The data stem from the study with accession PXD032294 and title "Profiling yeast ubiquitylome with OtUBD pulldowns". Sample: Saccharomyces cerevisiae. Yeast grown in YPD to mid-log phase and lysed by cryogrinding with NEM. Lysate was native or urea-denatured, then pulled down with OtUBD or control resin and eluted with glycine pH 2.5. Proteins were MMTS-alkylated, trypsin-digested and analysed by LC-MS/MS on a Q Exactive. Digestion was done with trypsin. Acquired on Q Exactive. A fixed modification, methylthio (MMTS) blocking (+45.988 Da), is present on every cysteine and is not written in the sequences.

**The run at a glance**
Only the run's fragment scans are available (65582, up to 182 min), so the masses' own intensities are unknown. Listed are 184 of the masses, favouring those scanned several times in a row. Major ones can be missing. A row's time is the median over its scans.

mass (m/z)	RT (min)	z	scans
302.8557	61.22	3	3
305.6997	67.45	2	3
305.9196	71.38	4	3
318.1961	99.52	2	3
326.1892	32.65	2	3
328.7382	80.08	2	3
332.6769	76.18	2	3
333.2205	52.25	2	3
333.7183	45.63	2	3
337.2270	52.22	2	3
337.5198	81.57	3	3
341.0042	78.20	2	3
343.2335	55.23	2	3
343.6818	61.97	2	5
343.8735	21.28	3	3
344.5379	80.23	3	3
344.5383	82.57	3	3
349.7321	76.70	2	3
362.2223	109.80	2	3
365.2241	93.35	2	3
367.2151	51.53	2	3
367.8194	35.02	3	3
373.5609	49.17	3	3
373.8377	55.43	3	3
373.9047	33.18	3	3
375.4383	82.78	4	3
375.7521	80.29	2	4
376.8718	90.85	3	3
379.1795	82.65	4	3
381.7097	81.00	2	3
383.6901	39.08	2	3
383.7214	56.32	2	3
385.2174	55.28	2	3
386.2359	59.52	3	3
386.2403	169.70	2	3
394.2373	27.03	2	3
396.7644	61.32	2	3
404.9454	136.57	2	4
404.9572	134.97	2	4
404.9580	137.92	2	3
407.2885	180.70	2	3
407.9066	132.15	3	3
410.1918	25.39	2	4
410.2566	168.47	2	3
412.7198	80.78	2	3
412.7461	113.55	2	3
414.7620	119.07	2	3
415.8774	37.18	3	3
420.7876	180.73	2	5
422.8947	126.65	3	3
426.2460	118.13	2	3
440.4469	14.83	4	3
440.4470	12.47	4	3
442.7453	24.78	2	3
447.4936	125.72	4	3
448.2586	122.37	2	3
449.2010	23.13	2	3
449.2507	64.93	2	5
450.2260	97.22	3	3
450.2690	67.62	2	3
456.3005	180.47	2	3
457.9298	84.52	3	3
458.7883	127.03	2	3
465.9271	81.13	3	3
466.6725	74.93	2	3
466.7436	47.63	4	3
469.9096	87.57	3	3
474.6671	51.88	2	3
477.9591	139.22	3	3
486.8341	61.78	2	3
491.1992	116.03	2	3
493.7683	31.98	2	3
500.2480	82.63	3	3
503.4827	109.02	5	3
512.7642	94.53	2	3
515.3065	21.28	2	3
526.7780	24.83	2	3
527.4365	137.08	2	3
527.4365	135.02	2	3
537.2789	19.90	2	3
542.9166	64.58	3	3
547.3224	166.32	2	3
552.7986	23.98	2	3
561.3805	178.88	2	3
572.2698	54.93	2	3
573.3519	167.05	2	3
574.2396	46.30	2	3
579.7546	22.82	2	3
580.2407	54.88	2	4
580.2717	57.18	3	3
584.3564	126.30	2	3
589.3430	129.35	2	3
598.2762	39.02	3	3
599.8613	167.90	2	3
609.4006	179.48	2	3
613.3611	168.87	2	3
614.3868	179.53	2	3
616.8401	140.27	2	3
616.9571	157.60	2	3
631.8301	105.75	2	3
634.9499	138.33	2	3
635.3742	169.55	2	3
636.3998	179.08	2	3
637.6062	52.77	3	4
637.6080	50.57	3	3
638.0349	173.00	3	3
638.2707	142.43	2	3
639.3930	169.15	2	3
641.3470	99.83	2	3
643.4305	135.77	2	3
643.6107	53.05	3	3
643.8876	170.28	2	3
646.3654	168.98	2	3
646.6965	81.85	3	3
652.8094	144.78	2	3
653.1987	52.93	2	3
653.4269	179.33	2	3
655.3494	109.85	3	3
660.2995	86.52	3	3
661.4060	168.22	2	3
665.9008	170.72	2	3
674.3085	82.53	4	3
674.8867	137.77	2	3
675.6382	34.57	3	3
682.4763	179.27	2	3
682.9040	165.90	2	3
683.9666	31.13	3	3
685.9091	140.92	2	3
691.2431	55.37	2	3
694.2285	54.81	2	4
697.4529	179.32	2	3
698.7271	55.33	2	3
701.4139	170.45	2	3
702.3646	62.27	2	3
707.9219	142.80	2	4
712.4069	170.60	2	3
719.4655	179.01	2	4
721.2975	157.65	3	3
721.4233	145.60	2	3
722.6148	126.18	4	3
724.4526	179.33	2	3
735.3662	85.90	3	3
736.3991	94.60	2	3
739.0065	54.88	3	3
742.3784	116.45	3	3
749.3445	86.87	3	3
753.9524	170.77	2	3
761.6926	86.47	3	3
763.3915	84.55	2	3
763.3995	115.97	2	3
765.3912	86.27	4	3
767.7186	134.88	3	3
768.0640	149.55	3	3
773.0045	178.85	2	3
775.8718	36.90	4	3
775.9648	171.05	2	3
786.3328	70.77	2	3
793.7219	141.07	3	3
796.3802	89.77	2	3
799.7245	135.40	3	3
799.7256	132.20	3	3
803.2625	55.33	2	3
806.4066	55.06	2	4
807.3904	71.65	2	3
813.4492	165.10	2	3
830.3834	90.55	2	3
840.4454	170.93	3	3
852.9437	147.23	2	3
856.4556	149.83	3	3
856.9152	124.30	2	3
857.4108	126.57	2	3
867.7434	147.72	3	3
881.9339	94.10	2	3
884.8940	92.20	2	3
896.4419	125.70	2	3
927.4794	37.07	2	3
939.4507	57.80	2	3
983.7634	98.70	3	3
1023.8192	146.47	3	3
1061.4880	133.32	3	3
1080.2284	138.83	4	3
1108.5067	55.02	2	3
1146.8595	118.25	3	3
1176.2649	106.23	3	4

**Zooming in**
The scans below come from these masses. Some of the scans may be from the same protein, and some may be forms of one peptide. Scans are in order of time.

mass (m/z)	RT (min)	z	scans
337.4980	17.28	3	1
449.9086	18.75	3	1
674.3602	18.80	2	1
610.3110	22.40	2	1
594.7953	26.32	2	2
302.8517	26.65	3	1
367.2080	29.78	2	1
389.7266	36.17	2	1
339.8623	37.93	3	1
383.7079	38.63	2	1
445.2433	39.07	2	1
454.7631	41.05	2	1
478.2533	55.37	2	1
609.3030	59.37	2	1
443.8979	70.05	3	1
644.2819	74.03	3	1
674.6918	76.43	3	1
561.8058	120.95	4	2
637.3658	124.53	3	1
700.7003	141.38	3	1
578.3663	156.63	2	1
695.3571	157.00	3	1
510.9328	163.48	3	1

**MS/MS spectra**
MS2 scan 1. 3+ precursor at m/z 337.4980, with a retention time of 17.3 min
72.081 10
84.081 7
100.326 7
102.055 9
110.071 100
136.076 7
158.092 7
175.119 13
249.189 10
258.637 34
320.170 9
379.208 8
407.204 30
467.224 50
Annotated peaks: 175.119 y1 | 467.224 y3 | 320.170 b2 | 407.204 b3 | 158.092 y1-NH3 | 379.208 a3 | 102.055 imm(E) | 110.071 imm(H) | 136.076 imm(Y)
ID: RYSHEYR
Probability: 0.95
Other contenders: none
Source protein: Nuclear cap-binding protein complex subunit 1 (STO1, P34160) (or a close relative)

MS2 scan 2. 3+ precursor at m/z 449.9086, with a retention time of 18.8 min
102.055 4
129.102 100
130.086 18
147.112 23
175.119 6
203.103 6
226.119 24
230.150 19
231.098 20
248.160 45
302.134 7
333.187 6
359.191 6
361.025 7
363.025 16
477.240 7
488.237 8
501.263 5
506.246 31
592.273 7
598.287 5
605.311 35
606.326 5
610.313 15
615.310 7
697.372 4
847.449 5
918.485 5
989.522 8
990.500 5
Annotated peaks: 147.112 y1 | 248.160 y2 | 506.246 y4 | 605.311 y5 | 847.449 y7 | 918.485 y8 | 989.522 y9 | 610.313 y11++ | 230.150 b2 | 359.191 b3 | 501.263 b5 | 615.310 b6 | 129.102 y1-H2O | 130.086 y1-NH3 | 488.237 y4-H2O | 598.287 b6-NH3 | 203.103 TE-CO internal | 231.098 TE internal | 302.134 TEA internal | 102.055 imm(E)
ID: KTEAANKVEETK
Probability: 0.99
Other contenders: none
Source protein: Protein ZEO1 (ZEO1, Q08245)

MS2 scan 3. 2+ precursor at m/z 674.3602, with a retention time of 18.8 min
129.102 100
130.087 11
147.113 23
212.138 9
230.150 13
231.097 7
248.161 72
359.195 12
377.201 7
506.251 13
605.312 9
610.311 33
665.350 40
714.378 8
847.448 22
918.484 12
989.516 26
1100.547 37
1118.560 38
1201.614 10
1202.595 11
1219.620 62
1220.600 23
The same neutral mass as scan 2, at another charge and at about the same time. Recurring here: scan 2's y1, y2, y4, y5, y7, y8, y9 and y11++.
Annotated peaks: 147.113 y1 | 248.161 y2 | 377.201 y3 | 506.251 y4 | 605.312 y5 | 847.448 y7 | 918.484 y8 | 989.516 y9 | 1118.560 y10 | 1219.620 y11 | 610.311 y11++ | 230.150 b2 | 359.195 b3 | 1100.547 b10 | 1201.614 b11 | 129.102 y1-H2O | 130.087 y1-NH3 | 1202.595 y11-NH3 | 212.138 b2-H2O | 665.350 parent-H2O++ | 231.097 TE internal
ID: KTEAANKVEETK
Probability: 0.99
Other contenders: none
Source protein: Protein ZEO1 (ZEO1, Q08245)

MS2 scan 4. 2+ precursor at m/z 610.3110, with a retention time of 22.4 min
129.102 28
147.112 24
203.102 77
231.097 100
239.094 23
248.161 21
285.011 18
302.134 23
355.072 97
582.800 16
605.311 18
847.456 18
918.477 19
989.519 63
Against scan 2, the neutral mass is about 128.10 Da lighter. Recurring here: that scan's y1, y2, y5, y7, y8 and y9. Shifted by that mass: that scan's b3 to 231.097 (b2 here).
Annotated peaks: 147.112 y1 | 248.161 y2 | 605.311 y5 | 847.456 y7 | 918.477 y8 | 989.519 y9 | 231.097 b2 | 302.134 b3 | 129.102 y1-H2O | 203.102 a2
ID: TEAANKVEETK
Probability: 0.99
Other contenders: none
Source protein: Protein ZEO1 (ZEO1, Q08245)

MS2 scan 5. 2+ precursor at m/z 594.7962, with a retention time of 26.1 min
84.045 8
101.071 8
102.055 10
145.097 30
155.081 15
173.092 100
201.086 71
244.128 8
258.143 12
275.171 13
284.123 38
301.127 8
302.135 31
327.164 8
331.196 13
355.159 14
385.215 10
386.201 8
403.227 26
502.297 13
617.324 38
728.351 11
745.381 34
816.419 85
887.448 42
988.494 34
Annotated peaks: 275.171 y2 | 403.227 y3 | 502.297 y4 | 617.324 y5 | 745.381 y6 | 816.419 y7 | 887.448 y8 | 988.494 y9 | 201.086 b2 | 302.135 b3 | 258.143 y2-NH3 | 385.215 y3-H2O | 386.201 y3-NH3 | 728.351 y6-NH3 | 284.123 b3-H2O | 355.159 b4-H2O | 173.092 a2 | 244.128 TAA internal | 84.045 imm(E-H2O) | 101.071 imm(Q) | 102.055 imm(E)
ID: AETAAQDVQQK
Probability: 0.99
Other contenders: none
Source protein: Protein ZEO1 (ZEO1, Q08245)

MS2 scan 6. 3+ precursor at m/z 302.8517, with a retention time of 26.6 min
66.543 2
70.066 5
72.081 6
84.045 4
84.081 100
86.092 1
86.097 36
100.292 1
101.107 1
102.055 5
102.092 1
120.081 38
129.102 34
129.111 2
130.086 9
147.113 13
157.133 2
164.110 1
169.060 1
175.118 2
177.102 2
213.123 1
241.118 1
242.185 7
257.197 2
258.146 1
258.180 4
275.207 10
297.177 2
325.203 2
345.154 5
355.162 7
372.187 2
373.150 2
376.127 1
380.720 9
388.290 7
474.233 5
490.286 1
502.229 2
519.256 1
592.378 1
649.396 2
Annotated peaks: 147.113 y1 | 275.207 y2 | 388.290 y3 | 592.378 y5 | 649.396 y6 | 325.203 y6++ | 258.146 b2 | 372.187 b4 | 519.256 b5 | 380.720 b7++ | 129.102 y1-H2O | 130.086 y1-NH3 | 257.197 y2-H2O | 258.180 y2-NH3 | 241.118 b2-NH3 | 355.162 b4-NH3 | 502.229 b5-NH3 | 101.107 a1 | 297.177 parent-NH3+++ | 242.185 LK internal | 84.045 imm(E-H2O) | 84.081 imm(K-NH3) | 86.097 imm(L/I) | 102.055 imm(E) | 120.081 imm(F)
ID: KEGGFLKK
Probability: 0.99
Other contenders: none
Source protein: Protein ZEO1 (ZEO1, Q08245)

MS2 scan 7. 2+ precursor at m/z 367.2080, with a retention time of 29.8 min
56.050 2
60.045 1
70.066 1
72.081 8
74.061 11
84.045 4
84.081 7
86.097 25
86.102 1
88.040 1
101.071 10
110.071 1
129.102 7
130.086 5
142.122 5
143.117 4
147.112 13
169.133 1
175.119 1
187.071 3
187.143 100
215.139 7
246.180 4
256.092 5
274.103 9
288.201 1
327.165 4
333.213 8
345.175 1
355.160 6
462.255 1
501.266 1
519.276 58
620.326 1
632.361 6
Annotated peaks: 147.112 y1 | 246.180 y2 | 333.213 y3 | 462.255 y4 | 519.276 y5 | 632.361 y6 | 215.139 b2 | 129.102 y1-H2O | 130.086 y1-NH3 | 501.266 y5-H2O | 74.061 a1 | 187.143 a2 | 187.071 GE internal | 256.092 GES-H2O internal | 274.103 GES internal | 60.045 imm(S) | 72.081 imm(V) | 84.045 imm(E-H2O) | 84.081 imm(K-NH3) | 86.097 imm(L/I)
ID: TIGESVK
Probability: 0.99
Other contenders: none
Source protein: Nuclear cap-binding protein complex subunit 1 (STO1, P34160)

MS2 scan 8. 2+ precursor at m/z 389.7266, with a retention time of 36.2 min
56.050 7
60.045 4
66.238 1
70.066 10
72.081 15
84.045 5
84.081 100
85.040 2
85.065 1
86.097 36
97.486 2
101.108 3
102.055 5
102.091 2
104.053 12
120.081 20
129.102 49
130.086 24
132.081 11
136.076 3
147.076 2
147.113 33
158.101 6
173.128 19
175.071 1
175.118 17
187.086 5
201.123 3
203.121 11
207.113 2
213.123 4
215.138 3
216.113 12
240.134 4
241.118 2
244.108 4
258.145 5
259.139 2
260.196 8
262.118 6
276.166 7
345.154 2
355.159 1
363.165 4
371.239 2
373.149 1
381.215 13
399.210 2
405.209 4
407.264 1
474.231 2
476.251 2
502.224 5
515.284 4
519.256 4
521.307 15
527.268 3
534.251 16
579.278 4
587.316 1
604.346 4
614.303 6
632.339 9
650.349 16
Relative to scan 6, the neutral mass is about 128.09 Da lighter. The peaks in common include that scan's b2, b5 and y1. Shifted by that mass: scan 6's y3 to 260.196 (y2 here), y6 to 521.307 (y5 here).
Annotated peaks: 147.113 y1 | 260.196 y2 | 407.264 y3 | 521.307 y5 | 650.349 y6 | 258.145 b2 | 519.256 b5 | 632.339 b6 | 129.102 y1-H2O | 130.086 y1-NH3 | 240.134 b2-H2O | 241.118 b2-NH3 | 355.159 b4-NH3 | 502.224 b5-NH3 | 101.108 a1 | 604.346 a6 | 381.215 parent-NH3++ | 262.118 GGF internal | 84.045 imm(E-H2O) | 84.081 imm(K-NH3) | 86.097 imm(L/I) | 102.055 imm(E) | 120.081 imm(F)
ID: KEGGFLK
Probability: 0.99
Other contenders: none
Source protein: Protein ZEO1 (ZEO1, Q08245)

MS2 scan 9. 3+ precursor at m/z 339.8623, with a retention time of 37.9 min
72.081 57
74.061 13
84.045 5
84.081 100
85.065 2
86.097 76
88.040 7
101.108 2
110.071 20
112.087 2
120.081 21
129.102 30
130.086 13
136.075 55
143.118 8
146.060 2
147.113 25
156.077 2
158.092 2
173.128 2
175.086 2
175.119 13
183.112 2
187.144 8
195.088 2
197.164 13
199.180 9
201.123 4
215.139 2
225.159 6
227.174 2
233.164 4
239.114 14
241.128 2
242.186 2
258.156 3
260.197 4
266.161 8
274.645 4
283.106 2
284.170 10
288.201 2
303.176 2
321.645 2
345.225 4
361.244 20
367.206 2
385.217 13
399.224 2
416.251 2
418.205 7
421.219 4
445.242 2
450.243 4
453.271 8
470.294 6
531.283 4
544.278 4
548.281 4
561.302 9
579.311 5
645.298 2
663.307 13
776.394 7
Annotated peaks: 147.113 y1 | 74.061 y1++ | 284.170 y2 | 385.217 y3 | 548.281 y4 | 274.645 y4++ | 663.307 y5 | 776.394 y6 | 445.242 y7++ | 242.186 b2 | 470.294 b4 | 129.102 y1-H2O | 130.086 y1-NH3 | 266.161 y2-H2O | 367.206 y3-H2O | 645.298 y5-H2O | 225.159 b2-NH3 | 453.271 b4-NH3 | 101.108 a1 | 199.180 IL-CO internal | 227.174 IL internal | 239.114 TH internal | 84.081 imm(K-NH3) | 86.097 imm(L/I) | 88.040 imm(D) | 110.071 imm(H) | 136.075 imm(Y)
ID: KILDYTHK
Probability: 0.99
Other contenders: none
Source protein: Nuclear cap-binding protein complex subunit 1 (STO1, P34160)

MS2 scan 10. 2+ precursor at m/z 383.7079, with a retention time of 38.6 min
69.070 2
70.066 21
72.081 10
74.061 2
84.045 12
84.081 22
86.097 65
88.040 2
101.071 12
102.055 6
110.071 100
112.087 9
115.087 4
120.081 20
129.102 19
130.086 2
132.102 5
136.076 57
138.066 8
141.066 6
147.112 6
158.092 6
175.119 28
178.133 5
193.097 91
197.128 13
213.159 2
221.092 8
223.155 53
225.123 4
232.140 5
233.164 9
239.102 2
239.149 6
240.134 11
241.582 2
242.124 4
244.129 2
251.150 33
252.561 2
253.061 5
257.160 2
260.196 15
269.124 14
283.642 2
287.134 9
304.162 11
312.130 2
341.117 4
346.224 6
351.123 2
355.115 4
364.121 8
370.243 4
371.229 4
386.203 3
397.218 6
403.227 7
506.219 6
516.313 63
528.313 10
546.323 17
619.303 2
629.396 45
Annotated peaks: 132.102 y1 | 260.196 y2 | 546.323 y5 | 221.092 b2 | 370.243 y3-H2O | 371.229 y3-NH3 | 528.313 y5-H2O | 193.097 a2 | 269.124 GTQ-H2O internal | 287.134 GTQ internal | 74.061 imm(T) | 84.045 imm(Q-NH3) | 84.081 imm(K-NH3) | 86.097 imm(L/I) | 101.071 imm(Q) | 136.076 imm(Y)
ID: GYGTQKI
Probability: 0.90
Other contenders: none
Source protein: Proteasome subunit beta type-7 (PRE4, P30657)

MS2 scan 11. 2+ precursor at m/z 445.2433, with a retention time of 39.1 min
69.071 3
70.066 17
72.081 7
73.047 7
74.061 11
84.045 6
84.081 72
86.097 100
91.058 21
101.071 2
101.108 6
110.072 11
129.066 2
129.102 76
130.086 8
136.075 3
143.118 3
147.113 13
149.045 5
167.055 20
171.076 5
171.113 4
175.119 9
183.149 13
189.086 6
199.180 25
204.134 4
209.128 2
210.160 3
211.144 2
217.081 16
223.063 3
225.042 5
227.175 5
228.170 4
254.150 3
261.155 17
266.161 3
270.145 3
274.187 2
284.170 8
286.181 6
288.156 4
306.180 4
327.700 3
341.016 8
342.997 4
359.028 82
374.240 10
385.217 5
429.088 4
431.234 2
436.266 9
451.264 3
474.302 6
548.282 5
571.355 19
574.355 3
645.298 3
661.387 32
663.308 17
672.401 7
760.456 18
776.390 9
Against scan 9, the neutral mass is about 128.09 Da lighter. Shared peaks include scan 9's y1, y2, y3, y4, y5 and y6.
Annotated peaks: 147.113 y1 | 284.170 y2 | 385.217 y3 | 548.282 y4 | 663.308 y5 | 776.390 y6 | 227.175 b2 | 129.102 y1-H2O | 130.086 y1-NH3 | 266.161 y2-H2O | 645.298 y5-H2O | 199.180 a2 | 74.061 imm(T) | 84.081 imm(K-NH3) | 86.097 imm(L/I) | 101.108 imm(K) | 110.072 imm(H) | 136.075 imm(Y)
ID: ILDYTHK
Probability: 0.98
Other contenders: none
Source protein: Nuclear cap-binding protein complex subunit 1 (STO1, P34160)
Looks chimeric with: KVSSIIGGK [z=2] - 204.134 y2 | 228.170 b2 | 261.155 y3 | 374.240 y4 | 574.355 y6 | 661.387 y7 | 760.456 y8

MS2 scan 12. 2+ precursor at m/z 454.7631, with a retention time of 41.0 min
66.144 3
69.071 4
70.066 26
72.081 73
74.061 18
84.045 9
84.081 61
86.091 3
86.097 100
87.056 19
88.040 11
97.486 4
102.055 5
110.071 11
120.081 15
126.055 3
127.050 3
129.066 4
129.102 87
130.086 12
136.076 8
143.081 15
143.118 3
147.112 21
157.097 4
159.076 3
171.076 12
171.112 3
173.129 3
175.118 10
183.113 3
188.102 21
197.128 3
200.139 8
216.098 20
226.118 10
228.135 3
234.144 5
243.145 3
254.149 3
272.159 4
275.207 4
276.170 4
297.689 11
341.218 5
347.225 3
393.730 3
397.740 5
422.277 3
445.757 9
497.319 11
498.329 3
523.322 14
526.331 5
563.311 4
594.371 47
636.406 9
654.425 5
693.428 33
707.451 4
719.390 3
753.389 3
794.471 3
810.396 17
Annotated peaks: 147.112 y1 | 275.207 y2 | 422.277 y3 | 523.322 y4 | 636.406 y5 | 693.428 y6 | 794.471 y7 | 397.740 y7++ | 216.098 b2 | 129.102 y1-H2O | 130.086 y1-NH3 | 87.056 a1 | 188.102 a2 | 445.757 parent-H2O++ | 254.149 TGL-H2O internal | 272.159 TGL internal | 74.061 imm(T) | 84.081 imm(K-NH3) | 86.097 imm(L/I) | 120.081 imm(F)
ID: NTGLTFKK
Probability: 0.99
Other contenders: none
Source protein: Proteasome subunit beta type-7 (PRE4, P30657)

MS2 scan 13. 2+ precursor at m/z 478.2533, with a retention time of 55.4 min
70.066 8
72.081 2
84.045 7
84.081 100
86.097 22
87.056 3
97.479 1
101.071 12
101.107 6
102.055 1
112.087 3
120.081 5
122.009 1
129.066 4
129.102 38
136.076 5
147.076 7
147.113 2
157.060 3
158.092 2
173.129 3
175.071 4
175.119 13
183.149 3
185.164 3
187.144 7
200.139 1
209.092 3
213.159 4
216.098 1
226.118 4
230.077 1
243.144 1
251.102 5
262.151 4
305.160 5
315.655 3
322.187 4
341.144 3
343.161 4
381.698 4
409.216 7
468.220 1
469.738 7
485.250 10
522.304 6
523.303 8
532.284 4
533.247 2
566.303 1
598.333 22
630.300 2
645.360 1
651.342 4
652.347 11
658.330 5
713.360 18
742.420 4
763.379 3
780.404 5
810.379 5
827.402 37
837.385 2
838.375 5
Annotated peaks: 175.119 y1 | 322.187 y2 | 485.250 y3 | 598.333 y4 | 713.360 y5 | 827.402 y6 | 243.144 b2 | 158.092 y1-NH3 | 305.160 y2-NH3 | 468.220 y3-NH3 | 810.379 y6-NH3 | 226.118 b2-NH3 | 341.144 b3-NH3 | 763.379 b6-H2O | 101.107 a1 | 469.738 parent-NH3++ | 343.161 NDL internal | 84.081 imm(K-NH3) | 86.097 imm(L/I) | 87.056 imm(N) | 112.087 imm(R-NH3) | 120.081 imm(F) | 136.076 imm(Y)
ID: KNDLYFR
Probability: 0.99
Other contenders: none
Source protein: Nuclear cap-binding protein complex subunit 1 (STO1, P34160)

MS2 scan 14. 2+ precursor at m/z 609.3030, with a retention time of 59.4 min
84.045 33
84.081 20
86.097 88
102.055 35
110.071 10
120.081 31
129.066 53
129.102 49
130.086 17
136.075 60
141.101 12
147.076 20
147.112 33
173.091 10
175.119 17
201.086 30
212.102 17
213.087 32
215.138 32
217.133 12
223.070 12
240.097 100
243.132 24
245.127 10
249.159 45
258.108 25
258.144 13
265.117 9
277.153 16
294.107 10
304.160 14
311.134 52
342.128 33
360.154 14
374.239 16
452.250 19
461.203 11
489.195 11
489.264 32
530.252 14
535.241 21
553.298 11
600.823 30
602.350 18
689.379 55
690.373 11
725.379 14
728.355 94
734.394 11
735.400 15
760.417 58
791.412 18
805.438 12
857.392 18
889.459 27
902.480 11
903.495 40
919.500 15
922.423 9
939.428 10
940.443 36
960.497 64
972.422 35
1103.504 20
Annotated peaks: 147.112 y1 | 374.239 y3 | 489.264 y4 | 602.350 y5 | 689.379 y6 | 760.417 y7 | 889.459 y8 | 960.497 y9 | 258.108 b2 | 129.102 y1-H2O | 130.086 y1-NH3 | 240.097 b2-H2O | 311.134 b3-H2O | 102.055 a1 | 84.045 imm(E-H2O) | 84.081 imm(K-NH3) | 86.097 imm(L/I)
ID: EQAEASIDNLK
Probability: 0.99
Other contenders: none
Source protein: Protein ZEO1 (ZEO1, Q08245)
Looks chimeric with: FPDEPTPEER [z=2] - 175.119 y1 | 245.127 b2 | 304.160 y2 | 360.154 b3 | 489.195 b4 | 530.252 y4 | 728.355 y6 | 857.392 y7 | 972.422 y8

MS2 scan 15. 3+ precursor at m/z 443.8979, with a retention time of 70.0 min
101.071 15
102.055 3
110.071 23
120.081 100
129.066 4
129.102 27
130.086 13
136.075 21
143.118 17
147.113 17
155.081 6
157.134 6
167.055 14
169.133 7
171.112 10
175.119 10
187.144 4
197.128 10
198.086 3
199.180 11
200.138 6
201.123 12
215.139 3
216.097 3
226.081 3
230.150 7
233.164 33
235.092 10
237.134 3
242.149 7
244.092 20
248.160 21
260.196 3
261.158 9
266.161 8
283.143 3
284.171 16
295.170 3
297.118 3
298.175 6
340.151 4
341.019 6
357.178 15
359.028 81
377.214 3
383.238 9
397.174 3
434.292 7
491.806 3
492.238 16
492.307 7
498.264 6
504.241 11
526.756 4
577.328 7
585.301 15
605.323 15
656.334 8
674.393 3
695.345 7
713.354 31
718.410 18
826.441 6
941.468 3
Annotated peaks: 147.113 y1 | 284.171 y2 | 383.238 y3 | 498.264 y4 | 585.301 y5 | 656.334 y6 | 713.354 y7 | 357.178 y7++ | 826.441 y8 | 941.468 y9 | 261.158 b2 | 504.241 b4 | 129.102 y1-H2O | 130.086 y1-NH3 | 266.161 y2-H2O | 695.345 y7-H2O | 526.756 y10-NH3++ | 233.164 a2 | 129.066 GA internal | 143.118 IG-CO internal | 171.112 IG internal | 198.086 GAS-H2O internal | 216.097 GAS internal | 237.134 VH internal | 242.149 LQ internal | 244.092 QD internal | 101.071 imm(Q) | 110.071 imm(H) | 120.081 imm(F)
ID: FLQDIGASDVHK
Probability: 0.99
Other contenders: none
Source protein: Spermine synthase SPE4 (SPE4, Q12455)

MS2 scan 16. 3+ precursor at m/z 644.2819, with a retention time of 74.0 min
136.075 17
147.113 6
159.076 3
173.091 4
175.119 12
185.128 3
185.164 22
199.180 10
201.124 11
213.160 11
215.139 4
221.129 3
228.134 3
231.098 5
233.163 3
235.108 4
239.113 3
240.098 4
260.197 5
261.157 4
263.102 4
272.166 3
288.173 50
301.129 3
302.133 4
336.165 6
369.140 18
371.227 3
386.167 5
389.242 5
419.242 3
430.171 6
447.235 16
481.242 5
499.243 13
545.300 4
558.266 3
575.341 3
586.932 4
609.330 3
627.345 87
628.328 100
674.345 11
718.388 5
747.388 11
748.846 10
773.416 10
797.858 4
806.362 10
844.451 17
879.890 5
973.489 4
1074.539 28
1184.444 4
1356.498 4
Annotated peaks: 175.119 y1 | 575.341 y4 | 288.173 y4++ | 748.846 y11++ | 806.362 y12++ | 879.890 y13++ | 586.932 y13+++ | 1356.498 b11 | 797.858 y12-NH3++ | 136.075 imm(Y)
ID: GDFDEDENYRDFRPR
Probability: 0.90
Other contenders: none
Source protein: Nuclear cap-binding protein complex subunit 1 (STO1, P34160)

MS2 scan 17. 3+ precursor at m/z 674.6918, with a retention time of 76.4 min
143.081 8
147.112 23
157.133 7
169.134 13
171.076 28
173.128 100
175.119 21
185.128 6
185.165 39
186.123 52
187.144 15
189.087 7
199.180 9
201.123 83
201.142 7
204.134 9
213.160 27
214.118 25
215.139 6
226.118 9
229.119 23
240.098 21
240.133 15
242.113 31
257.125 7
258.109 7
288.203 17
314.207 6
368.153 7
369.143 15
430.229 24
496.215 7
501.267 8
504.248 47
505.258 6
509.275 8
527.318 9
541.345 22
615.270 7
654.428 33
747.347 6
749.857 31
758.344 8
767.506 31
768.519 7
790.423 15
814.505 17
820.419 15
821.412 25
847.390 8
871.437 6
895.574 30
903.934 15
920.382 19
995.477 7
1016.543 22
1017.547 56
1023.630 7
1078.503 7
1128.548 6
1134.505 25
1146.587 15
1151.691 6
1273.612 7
Annotated peaks: -
ID: unassigned

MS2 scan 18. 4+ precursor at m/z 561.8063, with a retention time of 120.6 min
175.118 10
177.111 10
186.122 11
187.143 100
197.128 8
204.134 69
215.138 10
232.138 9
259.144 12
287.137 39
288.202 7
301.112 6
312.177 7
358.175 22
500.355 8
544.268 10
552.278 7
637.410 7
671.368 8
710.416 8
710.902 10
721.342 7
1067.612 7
Annotated peaks: -
ID: unidentified

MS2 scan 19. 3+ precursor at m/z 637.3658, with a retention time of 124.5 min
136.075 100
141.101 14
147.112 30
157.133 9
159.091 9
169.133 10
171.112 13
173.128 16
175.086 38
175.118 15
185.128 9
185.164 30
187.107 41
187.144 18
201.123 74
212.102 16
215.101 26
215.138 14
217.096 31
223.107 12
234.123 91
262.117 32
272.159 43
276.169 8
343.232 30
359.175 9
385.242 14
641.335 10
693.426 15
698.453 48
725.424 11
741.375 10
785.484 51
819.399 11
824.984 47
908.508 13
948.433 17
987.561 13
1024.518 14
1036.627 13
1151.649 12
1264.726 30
Annotated peaks: 147.112 y1 | 693.426 y6 | 908.508 y8 | 1036.627 y9 | 1151.649 y10 | 1264.726 y11 | 824.984 y15++ | 262.117 b2 | 234.123 a2 | 272.159 SLA internal | 385.242 SLAI internal
ID: NFSLAIIDKNTGLTFKK
Probability: 0.90
Other contenders: none
Source protein: Proteasome subunit beta type-7 (PRE4, P30657)

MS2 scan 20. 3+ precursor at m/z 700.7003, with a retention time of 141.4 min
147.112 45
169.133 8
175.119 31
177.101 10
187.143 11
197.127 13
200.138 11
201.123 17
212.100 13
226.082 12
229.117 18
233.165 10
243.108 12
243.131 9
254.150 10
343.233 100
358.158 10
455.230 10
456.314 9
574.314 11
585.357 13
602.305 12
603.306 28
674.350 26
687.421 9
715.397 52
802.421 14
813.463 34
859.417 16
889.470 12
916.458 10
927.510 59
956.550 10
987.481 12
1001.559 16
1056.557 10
Annotated peaks: 147.112 y1 | 343.233 y3 | 456.314 y4 | 585.357 y5 | 813.463 y7 | 927.510 y8 | 1056.557 y9 | 602.305 b5 | 715.397 b6 | 802.421 b7 | 916.458 b8 | 177.101 a2 | 574.314 a5 | 169.133 PV-CO internal | 197.127 PV internal | 201.123 LS internal | 229.117 ID internal | 243.108 NQ internal | 243.131 EL internal | 358.158 IDE internal
ID: GFLHFLSNQENIDELPVK
Probability: 0.99
Other contenders: none
Source protein: Guanine nucleotide exchange factor subunit RIC1 (RIC1, P40395)

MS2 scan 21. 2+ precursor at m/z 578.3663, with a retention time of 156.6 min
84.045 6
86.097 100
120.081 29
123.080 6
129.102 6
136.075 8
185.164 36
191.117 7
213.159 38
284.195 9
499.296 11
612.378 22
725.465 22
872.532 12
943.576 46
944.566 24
Annotated peaks: 499.296 y4 | 612.378 y5 | 725.465 y6 | 872.532 y7 | 943.576 y8 | 213.159 b2 | 284.195 b3 | 185.164 a2 | 86.097 imm(L/I) | 120.081 imm(F)
ID: VLAFLLNLPR
Probability: 0.99
Other contenders: none
Source protein: CWF19-like protein DRN1 (DRN1, P53255)

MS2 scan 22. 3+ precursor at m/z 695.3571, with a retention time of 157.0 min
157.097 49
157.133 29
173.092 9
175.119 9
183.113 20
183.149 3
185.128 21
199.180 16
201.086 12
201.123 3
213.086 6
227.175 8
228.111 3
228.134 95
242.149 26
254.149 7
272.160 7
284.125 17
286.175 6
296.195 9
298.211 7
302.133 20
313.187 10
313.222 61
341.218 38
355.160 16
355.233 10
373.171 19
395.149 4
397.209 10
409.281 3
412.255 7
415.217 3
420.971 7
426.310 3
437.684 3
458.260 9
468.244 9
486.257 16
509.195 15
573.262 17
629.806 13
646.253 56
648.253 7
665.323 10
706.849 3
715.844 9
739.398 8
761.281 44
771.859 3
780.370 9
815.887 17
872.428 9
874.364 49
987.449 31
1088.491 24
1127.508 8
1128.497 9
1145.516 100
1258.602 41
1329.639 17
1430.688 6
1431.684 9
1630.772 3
Annotated peaks: -
ID: unassigned

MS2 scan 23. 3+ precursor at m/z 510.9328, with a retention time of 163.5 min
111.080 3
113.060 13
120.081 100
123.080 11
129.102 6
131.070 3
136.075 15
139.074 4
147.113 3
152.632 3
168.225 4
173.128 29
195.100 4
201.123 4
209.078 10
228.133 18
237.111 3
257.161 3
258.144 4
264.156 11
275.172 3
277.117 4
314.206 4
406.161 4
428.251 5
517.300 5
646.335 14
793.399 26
Annotated peaks: 147.113 y1 | 275.172 y2 | 517.300 y4 | 646.335 y5 | 793.399 y6 | 201.123 b2 | 314.206 b3 | 428.251 b4 | 129.102 y1-H2O | 257.161 y2-H2O | 258.144 y2-NH3 | 173.128 a2 | 228.133 IN internal | 277.117 FE internal | 406.161 FEE internal | 120.081 imm(F) | 136.075 imm(Y)
ID: SIINYFFEELQK
Probability: 0.99
Other contenders: none
Source protein: Nuclear cap-binding protein complex subunit 1 (STO1, P34160)

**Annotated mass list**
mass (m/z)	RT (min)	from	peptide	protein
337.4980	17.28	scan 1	RYSHEYR	STO1 (or a close relative)
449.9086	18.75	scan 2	KTEAANKVEETK	ZEO1
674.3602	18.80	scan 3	KTEAANKVEETK	ZEO1
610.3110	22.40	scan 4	TEAANKVEETK	ZEO1
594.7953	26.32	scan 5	AETAAQDVQQK	ZEO1
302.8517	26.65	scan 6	KEGGFLKK	ZEO1
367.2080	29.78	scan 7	TIGESVK	STO1
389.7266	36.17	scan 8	KEGGFLK	ZEO1
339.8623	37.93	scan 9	KILDYTHK	STO1
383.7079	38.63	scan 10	GYGTQKI	PRE4
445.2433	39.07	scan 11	ILDYTHK	STO1
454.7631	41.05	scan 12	NTGLTFKK	PRE4
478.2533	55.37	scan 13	KNDLYFR	STO1
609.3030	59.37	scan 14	EQAEASIDNLK	ZEO1
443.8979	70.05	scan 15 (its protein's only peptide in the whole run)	FLQDIGASDVHK	SPE4 (rests on one peptide)
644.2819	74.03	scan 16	GDFDEDENYRDFRPR	STO1
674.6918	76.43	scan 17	not assigned	-
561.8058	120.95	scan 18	not assigned	-
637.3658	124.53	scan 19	NFSLAIIDKNTGLTFKK	PRE4
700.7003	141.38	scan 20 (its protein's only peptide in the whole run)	GFLHFLSNQENIDELPVK	RIC1 (rests on one peptide)
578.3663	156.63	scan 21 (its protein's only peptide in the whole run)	VLAFLLNLPR	DRN1 (rests on one peptide)
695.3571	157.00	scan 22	not assigned	-
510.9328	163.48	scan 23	SIINYFFEELQK	STO1

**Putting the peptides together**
- Scans 1, 7, 9, 11, 13, 16 and 23: 7 peptides of Nuclear cap-binding protein complex subunit 1 (STO1, P34160). These scans cover residues 8-22, 45-51, 113-124, 578-584, 596-603 and 822-828 of its 861 residues. 1 of the peptides could also come from a close relative.
- Scans 2, 3, 4, 5, 6, 8 and 14: 6 peptides of Protein ZEO1 (ZEO1, Q08245). These scans cover residues 8-18, 35-45, 70-81 and 96-103 of its 113 residues.
- Scans 10, 12 and 19: 3 peptides of Proteasome subunit beta type-7 (PRE4, P30657). These scans cover residues 227-243 and 260-266 of its 266 residues.